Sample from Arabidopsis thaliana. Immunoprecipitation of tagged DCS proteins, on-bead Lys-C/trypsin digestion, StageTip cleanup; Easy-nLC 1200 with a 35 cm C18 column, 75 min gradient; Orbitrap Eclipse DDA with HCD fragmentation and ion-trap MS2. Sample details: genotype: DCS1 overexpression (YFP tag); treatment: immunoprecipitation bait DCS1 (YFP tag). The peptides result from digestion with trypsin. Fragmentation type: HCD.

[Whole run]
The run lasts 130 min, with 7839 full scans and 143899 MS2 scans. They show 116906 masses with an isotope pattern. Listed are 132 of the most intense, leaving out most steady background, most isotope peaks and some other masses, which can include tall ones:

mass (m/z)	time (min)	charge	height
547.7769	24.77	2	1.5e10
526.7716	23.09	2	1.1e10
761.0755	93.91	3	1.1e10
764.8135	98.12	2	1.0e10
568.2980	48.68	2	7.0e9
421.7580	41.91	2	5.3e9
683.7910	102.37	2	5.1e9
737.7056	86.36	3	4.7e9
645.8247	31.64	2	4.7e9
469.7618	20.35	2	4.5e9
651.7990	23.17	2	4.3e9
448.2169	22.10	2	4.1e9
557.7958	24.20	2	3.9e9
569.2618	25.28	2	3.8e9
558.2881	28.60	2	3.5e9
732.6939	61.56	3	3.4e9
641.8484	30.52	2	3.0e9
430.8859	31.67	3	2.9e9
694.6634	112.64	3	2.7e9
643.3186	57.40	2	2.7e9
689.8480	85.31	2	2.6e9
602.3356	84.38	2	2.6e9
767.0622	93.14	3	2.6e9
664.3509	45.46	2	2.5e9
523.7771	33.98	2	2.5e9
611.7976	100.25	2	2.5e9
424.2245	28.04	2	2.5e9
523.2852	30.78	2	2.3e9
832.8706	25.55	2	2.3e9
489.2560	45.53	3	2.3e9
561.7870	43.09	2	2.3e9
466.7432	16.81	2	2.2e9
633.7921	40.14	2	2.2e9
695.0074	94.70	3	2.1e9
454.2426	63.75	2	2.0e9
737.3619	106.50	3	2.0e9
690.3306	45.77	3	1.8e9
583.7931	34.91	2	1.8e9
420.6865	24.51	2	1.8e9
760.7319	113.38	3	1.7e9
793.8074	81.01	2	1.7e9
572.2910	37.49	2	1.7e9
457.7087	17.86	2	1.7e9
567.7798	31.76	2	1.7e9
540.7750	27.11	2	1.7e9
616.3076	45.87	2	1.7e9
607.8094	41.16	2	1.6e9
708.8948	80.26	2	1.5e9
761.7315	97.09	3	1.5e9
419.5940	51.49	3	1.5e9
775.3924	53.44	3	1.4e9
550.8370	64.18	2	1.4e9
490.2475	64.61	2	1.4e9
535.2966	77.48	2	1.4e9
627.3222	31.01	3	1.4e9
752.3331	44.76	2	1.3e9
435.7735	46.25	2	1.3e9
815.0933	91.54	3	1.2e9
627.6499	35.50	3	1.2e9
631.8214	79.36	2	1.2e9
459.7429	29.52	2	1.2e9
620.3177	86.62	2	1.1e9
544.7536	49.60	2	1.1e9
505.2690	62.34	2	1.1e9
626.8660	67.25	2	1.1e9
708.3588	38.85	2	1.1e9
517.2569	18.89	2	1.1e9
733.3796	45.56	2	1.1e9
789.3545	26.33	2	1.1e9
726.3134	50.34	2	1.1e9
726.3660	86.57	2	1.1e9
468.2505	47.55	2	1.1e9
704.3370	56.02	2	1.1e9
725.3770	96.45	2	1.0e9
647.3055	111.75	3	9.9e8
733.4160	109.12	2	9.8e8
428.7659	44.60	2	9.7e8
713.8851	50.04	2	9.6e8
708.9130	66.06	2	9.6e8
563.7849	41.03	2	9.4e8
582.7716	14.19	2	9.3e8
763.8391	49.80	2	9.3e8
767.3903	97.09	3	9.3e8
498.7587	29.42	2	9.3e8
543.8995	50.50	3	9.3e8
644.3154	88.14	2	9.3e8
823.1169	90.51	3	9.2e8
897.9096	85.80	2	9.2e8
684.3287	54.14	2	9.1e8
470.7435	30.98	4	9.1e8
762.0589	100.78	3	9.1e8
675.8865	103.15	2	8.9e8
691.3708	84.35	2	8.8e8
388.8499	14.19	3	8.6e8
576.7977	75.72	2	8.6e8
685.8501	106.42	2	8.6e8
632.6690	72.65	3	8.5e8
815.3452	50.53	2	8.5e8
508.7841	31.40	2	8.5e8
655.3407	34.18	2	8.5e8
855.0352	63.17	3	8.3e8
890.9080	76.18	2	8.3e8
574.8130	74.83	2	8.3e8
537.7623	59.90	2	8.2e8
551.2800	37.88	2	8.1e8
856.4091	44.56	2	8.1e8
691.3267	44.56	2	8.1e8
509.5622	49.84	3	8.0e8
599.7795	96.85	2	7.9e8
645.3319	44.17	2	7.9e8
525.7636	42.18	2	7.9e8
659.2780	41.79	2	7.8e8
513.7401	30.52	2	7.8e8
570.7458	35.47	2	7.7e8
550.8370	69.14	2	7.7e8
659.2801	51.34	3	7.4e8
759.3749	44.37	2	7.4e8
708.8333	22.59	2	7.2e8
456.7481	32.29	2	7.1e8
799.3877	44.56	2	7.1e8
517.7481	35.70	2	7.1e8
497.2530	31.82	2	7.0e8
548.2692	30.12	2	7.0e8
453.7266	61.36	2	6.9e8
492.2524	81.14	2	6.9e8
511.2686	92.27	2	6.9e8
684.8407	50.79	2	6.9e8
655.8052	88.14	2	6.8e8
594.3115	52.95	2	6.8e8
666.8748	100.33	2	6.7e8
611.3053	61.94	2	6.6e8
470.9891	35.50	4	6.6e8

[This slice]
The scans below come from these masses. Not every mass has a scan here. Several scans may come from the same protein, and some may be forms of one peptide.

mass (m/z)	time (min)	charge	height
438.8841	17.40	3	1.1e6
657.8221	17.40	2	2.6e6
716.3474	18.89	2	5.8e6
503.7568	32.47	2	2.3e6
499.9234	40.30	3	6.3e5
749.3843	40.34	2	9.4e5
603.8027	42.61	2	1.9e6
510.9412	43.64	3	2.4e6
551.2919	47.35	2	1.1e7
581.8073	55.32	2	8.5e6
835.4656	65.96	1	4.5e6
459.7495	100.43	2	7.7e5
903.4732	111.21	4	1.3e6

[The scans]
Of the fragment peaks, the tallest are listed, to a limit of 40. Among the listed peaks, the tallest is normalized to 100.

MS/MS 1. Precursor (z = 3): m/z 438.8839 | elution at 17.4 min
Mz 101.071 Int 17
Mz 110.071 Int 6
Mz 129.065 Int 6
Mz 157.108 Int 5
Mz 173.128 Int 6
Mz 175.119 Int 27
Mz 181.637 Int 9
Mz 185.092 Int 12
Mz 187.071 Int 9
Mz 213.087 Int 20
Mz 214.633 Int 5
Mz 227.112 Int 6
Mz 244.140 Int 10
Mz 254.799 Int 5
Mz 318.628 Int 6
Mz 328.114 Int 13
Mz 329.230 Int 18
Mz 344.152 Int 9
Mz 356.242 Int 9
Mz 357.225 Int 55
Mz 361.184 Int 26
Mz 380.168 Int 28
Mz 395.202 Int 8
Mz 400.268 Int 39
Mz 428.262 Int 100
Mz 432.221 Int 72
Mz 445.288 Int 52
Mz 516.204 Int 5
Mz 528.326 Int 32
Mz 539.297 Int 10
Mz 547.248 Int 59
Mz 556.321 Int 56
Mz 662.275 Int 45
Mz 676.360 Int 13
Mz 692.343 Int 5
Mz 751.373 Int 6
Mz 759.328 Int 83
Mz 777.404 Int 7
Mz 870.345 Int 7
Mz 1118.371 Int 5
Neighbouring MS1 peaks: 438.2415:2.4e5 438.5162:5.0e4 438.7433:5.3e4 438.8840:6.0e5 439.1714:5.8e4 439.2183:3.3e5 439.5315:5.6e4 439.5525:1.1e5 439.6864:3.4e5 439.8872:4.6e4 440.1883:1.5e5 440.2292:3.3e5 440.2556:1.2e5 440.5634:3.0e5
Peak assignments:
  175.119 y1 +R
  361.184 y3 +GE
  432.221 y4 +A
  547.248 y5 +D
  662.275 y6 +D
  759.328 y7 +P
  380.168 y7++
  244.140 b2 +RS
  357.225 b3 +I
  428.262 b4 +A
  214.633 b4++
  556.321 b5 +Q
  157.108 y1-H2O
  227.112 b2-NH3
  539.297 b5-NH3
  751.373 b7-NH3
  329.230 a3
  400.268 a4
  528.326 a5
  129.065 int. AG
  185.092 int. PD-CO
  187.071 int. DA
  213.087 int. PD
  328.114 int. PDD
  101.071 immonium Q
First choice: RSIAQPDDAGER
Confidence: 99%

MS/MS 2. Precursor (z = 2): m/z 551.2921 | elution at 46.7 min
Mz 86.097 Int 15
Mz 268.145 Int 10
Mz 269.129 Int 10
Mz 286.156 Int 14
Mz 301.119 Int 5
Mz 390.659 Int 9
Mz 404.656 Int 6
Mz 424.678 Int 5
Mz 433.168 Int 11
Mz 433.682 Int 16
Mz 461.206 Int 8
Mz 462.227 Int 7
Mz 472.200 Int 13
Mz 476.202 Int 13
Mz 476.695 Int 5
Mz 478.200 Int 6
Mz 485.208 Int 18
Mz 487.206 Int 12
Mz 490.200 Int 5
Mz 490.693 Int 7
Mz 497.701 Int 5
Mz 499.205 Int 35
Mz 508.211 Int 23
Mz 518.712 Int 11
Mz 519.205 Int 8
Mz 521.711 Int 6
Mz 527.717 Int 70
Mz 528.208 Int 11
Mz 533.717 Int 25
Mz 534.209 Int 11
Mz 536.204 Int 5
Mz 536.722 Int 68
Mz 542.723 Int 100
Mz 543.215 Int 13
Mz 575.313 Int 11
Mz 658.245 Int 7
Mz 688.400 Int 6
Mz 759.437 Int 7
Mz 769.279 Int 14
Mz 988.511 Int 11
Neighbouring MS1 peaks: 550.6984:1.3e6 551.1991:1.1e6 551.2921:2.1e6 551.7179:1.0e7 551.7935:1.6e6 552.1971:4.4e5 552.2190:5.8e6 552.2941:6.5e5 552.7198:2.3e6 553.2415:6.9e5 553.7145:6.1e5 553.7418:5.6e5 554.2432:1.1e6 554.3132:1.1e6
Peak assignments:
  462.227 y4
  575.313 y5 +L
  688.400 y6 +I
  759.437 y7 +A
  988.511 y9 +N(+0.98)N
  86.097 immonium L/I
First choice: LN(+0.98)NAILAEDK
Confidence: 80%
Alternatives: LNN(+0.98)AILAEDK (prob. 10%)
The doubt is over which residue is modified.

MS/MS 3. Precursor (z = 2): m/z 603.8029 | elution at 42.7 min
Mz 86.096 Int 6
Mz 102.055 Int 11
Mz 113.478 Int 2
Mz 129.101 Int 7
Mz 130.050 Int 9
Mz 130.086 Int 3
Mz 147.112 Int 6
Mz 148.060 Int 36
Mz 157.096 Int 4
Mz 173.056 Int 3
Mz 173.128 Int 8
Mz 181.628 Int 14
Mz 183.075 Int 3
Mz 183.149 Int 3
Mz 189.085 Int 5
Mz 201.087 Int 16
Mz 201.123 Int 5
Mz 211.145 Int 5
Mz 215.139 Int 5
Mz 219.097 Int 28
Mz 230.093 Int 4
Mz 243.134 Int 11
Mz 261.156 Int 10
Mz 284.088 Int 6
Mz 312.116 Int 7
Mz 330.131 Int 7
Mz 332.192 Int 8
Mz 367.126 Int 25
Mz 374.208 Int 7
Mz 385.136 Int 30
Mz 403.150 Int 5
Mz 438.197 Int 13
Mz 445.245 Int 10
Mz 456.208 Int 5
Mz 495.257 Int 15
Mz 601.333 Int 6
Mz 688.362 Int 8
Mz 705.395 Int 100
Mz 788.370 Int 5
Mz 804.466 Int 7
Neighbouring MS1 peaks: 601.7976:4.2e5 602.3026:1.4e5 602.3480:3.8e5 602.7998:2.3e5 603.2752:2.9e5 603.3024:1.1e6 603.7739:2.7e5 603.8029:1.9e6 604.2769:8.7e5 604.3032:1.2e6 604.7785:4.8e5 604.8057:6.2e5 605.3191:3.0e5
Peak assignments:
  147.112 y1 +K
  261.156 y2 +N
  332.192 y3 +A
  495.257 y4 +Y
  705.395 y6 +PL
  804.466 y7 +V
  403.150 b4
  129.101 y1-H2O
  130.086 y1-NH3
  688.362 y6-NH3
  284.088 b3-H2O
  385.136 b4-H2O
  102.055 a1
  173.056 int. GD
  173.128 int. TV-CO
  183.149 int. PL-CO
  201.123 int. TV
  211.145 int. PL
  374.208 int. PLY
  445.245 int. PLYA
  86.096 immonium L/I
First choice: EGDTVPLYANK
Confidence: 99%

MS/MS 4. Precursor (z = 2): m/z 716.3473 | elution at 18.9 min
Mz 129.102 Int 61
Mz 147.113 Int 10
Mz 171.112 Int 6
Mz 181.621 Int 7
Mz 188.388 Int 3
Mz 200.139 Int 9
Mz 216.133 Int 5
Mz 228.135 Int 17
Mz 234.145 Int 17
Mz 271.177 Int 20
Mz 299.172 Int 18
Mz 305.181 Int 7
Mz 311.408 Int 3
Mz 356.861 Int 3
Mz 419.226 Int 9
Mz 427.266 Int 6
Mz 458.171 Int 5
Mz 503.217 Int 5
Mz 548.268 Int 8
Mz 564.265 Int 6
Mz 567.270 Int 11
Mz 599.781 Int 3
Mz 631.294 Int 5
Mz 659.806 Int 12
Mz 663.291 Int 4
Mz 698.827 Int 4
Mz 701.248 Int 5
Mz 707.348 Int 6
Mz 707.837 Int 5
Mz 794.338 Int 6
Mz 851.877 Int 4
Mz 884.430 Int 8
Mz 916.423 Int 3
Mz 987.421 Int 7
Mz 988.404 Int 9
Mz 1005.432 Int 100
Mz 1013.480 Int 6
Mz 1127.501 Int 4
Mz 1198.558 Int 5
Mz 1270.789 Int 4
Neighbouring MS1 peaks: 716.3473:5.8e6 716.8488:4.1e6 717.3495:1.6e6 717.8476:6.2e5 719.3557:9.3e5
Peak assignments:
  147.113 y1 +K
  234.145 y2 +S
  305.181 y3 +A
  419.226 y4 +N
  548.268 y5 +E
  663.291 y6 +D
  794.338 y7 +M
  1005.432 y9 +PN
  503.217 y9++
  567.270 y10++ +K
  631.294 y12++ +GA
  659.806 y13++ +G
  171.112 b2 +LG
  228.135 b3 +G
  299.172 b4 +A
  427.266 b5 +K
  884.430 b9
  1013.480 b10 +E
  1127.501 b11 +N
  564.265 b11++
  1198.558 b12 +A
  599.781 b12++
  129.102 y1-H2O
  216.133 y2-H2O
  987.421 y9-H2O
  988.404 y9-NH3
  200.139 a3
  271.177 a4
  707.348 p-H2O++
  707.837 p-NH3++
  458.171 int. PNMD
First choice: LGGAKPNMDENASK
Confidence: 99%

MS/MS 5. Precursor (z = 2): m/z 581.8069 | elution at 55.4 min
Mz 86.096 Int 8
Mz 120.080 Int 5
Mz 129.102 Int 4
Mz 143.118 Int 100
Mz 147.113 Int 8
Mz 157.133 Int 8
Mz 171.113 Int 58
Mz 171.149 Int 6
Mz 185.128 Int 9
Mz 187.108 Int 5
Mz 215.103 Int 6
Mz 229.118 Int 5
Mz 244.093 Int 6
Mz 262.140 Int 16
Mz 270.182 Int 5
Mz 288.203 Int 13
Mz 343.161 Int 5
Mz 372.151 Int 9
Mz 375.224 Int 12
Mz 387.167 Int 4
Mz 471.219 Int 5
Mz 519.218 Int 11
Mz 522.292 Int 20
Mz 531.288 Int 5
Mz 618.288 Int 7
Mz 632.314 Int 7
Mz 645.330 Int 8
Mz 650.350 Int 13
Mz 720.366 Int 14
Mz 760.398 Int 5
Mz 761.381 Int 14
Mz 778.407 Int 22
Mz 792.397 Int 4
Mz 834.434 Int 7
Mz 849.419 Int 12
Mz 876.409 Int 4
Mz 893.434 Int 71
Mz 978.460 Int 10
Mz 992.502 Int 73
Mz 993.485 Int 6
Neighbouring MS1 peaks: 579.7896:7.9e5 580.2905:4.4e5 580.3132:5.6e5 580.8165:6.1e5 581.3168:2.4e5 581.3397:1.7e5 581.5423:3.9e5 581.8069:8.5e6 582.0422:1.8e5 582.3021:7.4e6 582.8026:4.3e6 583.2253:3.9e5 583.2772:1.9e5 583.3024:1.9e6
Peak assignments:
  147.113 y1 +K
  262.140 y2 +D
  375.224 y3 +L
  522.292 y4 +F
  650.350 y5 +Q
  778.407 y6 +Q
  893.434 y7 +D
  992.502 y8 +V
  171.113 b2 +AV
  270.182 b3 +V
  129.102 y1-H2O
  760.398 y6-H2O
  761.381 y6-NH3
  876.409 y7-NH3
  143.118 a2
  187.108 int. VD-CO
  215.103 int. VD
  229.118 int. LD
  244.093 int. DQ
  343.161 int. VDQ
  372.151 int. DQQ
  471.219 int. VDQQ
  519.218 int. DQQF
  86.096 immonium L/I
  120.080 immonium F
First choice: AVVDQQFLDK
Confidence: 99%

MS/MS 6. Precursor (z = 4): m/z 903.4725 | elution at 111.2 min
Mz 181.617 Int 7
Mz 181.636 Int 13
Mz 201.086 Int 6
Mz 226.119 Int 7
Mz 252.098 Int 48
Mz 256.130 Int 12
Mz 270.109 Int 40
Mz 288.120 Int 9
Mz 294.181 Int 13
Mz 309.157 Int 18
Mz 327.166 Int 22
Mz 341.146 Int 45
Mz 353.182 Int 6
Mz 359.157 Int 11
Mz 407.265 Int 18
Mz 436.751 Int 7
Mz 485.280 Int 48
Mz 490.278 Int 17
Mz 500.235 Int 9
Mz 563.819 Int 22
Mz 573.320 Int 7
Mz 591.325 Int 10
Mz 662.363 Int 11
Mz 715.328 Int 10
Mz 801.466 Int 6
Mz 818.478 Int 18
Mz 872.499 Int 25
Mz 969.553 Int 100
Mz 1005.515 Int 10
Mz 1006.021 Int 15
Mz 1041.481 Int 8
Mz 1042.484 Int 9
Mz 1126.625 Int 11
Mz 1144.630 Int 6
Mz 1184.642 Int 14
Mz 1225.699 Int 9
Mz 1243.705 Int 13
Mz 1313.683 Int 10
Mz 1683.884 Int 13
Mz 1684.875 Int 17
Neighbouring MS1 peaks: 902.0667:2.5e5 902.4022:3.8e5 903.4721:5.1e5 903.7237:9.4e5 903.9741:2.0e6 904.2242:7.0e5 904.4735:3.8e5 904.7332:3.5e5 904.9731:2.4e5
Peak assignments:
  490.278 y4
  591.325 y5 +T
  662.363 y6 +A
  872.499 y8 +PI
  436.751 y8++
  969.553 y9 +P
  485.280 y9++
  1184.642 y11 +SQ
  1313.683 y12 +E
  1683.884 y16
  1005.515 y20++
  201.086 b2 +(+42.01)-AS
  288.120 b3 +S
  359.157 b4 +A
  573.320 y5-H2O
  270.109 b3-H2O
  341.146 b4-H2O
  226.119 int. PQ
  256.130 int. SAP
  294.181 int. PPV
  309.157 int. PQT-H2O
  327.166 int. PQT
  353.182 int. SAPP
  407.265 int. PPVL
  500.235 int. PSSVE
  1006.021 y20++ isotope
  1684.875 y16 isotope
First choice: (+42.01)-ASSAPPVLPISNPQTVPSAAPSSVESQPPIATPAFR
Confidence: 90%

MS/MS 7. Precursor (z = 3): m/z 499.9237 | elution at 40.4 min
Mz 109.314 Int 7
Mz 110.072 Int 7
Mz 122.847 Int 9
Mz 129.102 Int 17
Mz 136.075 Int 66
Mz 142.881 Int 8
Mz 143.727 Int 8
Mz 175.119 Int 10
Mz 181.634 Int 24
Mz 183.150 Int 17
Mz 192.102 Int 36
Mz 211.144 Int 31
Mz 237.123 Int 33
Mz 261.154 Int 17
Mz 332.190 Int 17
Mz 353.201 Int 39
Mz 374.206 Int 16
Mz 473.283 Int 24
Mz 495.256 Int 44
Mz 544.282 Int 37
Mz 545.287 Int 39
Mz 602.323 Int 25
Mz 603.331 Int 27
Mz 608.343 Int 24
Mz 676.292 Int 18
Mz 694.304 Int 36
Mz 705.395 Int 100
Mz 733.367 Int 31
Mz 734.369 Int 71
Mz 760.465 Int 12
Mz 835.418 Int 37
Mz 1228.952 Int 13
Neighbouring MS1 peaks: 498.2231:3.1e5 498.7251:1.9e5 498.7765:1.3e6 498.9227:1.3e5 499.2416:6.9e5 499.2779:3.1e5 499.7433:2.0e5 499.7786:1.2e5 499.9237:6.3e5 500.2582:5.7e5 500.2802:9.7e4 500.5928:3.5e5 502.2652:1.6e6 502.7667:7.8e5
Compared with scan 3, the neutral mass is about 291.16 Da heavier. Recurring here: scan 3's y2, y3, y4 and y6. Shifted by that mass: that scan's b4 to 694.304 (b6 here).
Peak assignments:
  261.154 y2 +NK
  332.190 y3 +A
  495.256 y4 +Y
  608.343 y5 +L
  705.395 y6 +P
  353.201 y6++
  694.304 b6
  129.102 y1-H2O
  676.292 b6-H2O
  183.150 int. PL-CO
  211.144 int. PL
  374.206 int. PLY
  136.075 immonium Y
First choice: YKEGDTVPLYANK
Confidence: 99%

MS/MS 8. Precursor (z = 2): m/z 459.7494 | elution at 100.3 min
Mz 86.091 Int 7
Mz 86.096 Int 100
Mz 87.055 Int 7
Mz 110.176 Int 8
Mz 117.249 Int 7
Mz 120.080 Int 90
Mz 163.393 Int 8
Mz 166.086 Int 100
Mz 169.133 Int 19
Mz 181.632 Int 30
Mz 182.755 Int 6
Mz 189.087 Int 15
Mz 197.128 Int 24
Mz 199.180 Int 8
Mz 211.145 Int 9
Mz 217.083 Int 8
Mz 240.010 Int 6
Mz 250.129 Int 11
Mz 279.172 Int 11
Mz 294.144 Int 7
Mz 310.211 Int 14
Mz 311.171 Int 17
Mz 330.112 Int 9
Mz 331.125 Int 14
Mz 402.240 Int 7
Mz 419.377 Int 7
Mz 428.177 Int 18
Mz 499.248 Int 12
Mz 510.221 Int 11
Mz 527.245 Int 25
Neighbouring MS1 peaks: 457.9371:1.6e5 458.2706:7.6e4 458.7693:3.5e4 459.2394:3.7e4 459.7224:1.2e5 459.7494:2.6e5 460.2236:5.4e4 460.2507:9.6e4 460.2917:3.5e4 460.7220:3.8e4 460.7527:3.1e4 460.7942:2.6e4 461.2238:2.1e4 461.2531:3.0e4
Peak assignments:
  166.086 y1 +F
  279.172 y2 +L
  217.083 b2 +SE
  331.125 b3 +N
  428.177 b4 +P
  527.245 b5 +V
  510.221 b5-NH3
  189.087 a2
  499.248 a5
  169.133 int. PV-CO
  197.128 int. PV
  310.211 int. PVI
  311.171 int. NPV
  86.096 immonium L/I
  87.055 immonium N
  120.080 immonium F
First choice: SENPVILF
Confidence: 99%

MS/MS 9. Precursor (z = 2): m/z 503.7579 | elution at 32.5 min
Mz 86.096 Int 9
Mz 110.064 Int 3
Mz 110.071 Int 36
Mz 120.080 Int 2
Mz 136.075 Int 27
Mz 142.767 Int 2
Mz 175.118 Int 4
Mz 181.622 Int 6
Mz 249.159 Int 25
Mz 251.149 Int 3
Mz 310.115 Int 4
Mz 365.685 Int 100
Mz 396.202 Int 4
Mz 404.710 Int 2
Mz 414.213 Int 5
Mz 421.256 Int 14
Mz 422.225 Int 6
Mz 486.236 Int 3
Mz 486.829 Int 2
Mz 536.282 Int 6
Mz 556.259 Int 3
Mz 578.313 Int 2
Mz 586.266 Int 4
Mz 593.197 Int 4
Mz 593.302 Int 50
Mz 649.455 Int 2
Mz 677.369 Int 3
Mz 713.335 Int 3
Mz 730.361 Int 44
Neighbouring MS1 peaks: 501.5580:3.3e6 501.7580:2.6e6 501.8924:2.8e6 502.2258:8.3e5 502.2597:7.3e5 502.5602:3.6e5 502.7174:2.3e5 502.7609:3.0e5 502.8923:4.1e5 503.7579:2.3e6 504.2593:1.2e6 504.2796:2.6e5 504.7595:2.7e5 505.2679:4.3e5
Peak assignments:
  175.118 y1 +R
  421.256 y3 +VF
  536.282 y4 +D
  593.302 y5 +G
  730.361 y6 +H
  365.685 y6++
  422.225 y7++ +I
  414.213 b3 +YIH
  586.266 b5 +GD
  713.335 y6-NH3
  396.202 b3-H2O
  249.159 a2
  251.149 int. IH
  310.115 int. HGD
  86.096 immonium L/I
  110.071 immonium H
  120.080 immonium F
  136.075 immonium Y
First choice: YIHGDVFR
Confidence: 99%

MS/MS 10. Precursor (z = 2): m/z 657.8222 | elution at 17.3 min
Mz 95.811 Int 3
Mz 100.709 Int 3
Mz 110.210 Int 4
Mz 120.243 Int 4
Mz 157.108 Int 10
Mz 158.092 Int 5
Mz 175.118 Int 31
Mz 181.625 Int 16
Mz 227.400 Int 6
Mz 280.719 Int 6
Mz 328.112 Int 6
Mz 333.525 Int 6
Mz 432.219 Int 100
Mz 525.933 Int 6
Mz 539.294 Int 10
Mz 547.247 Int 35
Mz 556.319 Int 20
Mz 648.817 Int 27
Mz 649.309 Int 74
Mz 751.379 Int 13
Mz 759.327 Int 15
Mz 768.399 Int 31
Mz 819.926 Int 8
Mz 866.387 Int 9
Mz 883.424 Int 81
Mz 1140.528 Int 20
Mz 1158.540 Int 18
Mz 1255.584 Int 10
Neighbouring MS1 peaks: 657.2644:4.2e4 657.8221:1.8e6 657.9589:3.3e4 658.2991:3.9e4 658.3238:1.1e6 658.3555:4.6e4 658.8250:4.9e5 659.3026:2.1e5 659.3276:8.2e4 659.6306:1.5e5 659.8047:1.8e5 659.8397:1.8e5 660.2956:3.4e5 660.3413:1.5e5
Same neutral mass as scan 1, in a different charge state and at about the same time. Shared peaks include that scan's b5, y1, y4, y5 and y7.
Peak assignments:
  175.118 y1 +R
  432.219 y4 +AGE
  547.247 y5 +D
  759.327 y7 +PD
  1158.540 y11
  556.319 b5
  768.399 b7 +PD
  883.424 b8 +D
  1140.528 b11 +AGE
  157.108 y1-H2O
  158.092 y1-NH3
  539.294 b5-NH3
  751.379 b7-NH3
  648.817 p-H2O++
  649.309 p-NH3++
  328.112 int. PDD
First choice: RSIAQPDDAGER
Confidence: 90%

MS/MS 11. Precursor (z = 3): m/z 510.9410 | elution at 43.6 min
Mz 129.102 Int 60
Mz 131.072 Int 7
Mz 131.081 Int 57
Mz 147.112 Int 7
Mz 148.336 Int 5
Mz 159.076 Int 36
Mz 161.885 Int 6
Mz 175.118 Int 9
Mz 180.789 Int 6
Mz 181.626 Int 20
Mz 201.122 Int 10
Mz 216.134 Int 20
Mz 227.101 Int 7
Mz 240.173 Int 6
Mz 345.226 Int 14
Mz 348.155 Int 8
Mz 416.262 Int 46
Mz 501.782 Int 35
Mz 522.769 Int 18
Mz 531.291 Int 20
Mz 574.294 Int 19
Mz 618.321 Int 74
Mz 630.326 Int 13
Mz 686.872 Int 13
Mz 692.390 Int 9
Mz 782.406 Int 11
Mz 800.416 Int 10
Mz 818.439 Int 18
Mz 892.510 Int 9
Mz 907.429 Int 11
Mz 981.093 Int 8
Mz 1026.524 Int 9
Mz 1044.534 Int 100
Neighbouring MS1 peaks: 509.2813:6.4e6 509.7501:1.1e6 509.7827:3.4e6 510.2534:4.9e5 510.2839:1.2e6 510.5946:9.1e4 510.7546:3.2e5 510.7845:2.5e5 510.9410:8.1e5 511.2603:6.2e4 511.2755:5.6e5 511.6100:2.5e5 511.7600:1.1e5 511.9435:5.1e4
Peak assignments:
  175.118 y1 +R
  345.226 y3 +AV
  416.262 y4 +A
  531.291 y5 +D
  618.321 y6 +S
  818.439 y8 +SI
  1044.534 y10 +PE
  522.769 y10++
  630.326 y12++ +SK
  686.872 y13++ +L
  159.076 b2 +SA
  800.416 b8
  1026.524 y10-H2O
  782.406 b8-H2O
  131.081 a2
  201.122 int. LS
  216.134 int. SK
  227.101 int. PE
First choice: SALSKPESISDAAVR
Confidence: 99%

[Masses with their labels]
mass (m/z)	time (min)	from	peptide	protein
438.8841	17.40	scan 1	RSIAQPDDAGER	ALB3
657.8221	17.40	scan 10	RSIAQPDDAGER	ALB3
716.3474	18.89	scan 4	LGGAKPNMDENASK	ALB3
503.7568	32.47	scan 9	YIHGDVFR	TMN2 (or a close relative)
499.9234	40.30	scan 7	YKEGDTVPLYANK	TMN2
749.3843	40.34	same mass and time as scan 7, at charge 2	YKEGDTVPLYANK	TMN2
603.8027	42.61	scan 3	EGDTVPLYANK	TMN2
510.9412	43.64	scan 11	SALSKPESISDAAVR	PRA1B4
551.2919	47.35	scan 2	LN(+0.98)NAILAEDK (site uncertain)	ADK1 (or a close relative)
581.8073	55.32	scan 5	AVVDQQFLDK	ADK1
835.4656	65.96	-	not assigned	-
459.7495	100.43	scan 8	SENPVILF	PDH-E1 BETA (or a close relative)
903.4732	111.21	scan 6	(+42.01)-ASSAPPVLPISNPQTVPSAAPSSVESQPPIATPAFR	PRA1B4

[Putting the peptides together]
- Scans 1, 4 and 10: 2 peptides of Inner membrane protein ALBINO3, chloroplastic (ALB3, Q8LBP4). These scans cover residues 355-368 and 377-388 of its 462 residues.
- Scans 2 and 5: 2 peptides of Adenosine kinase 1 (ADK1, Q9SF85). These scans cover residues 22-31 and 36-45 of its 344 residues. 1 of the peptides could also come from a close relative.
- Scans 3, 7 and 9: 3 peptides of Transmembrane 9 superfamily member 2 (TMN2, Q940S0). These scans cover residues 31-43 and 278-285 of its 592 residues. 1 of the peptides could also come from a close relative.
- Scans 6 and 11: 2 peptides of PRA1 family protein B4 (PRA1B4, O80915). These scans cover residues 2-37 and 64-78 of its 220 residues.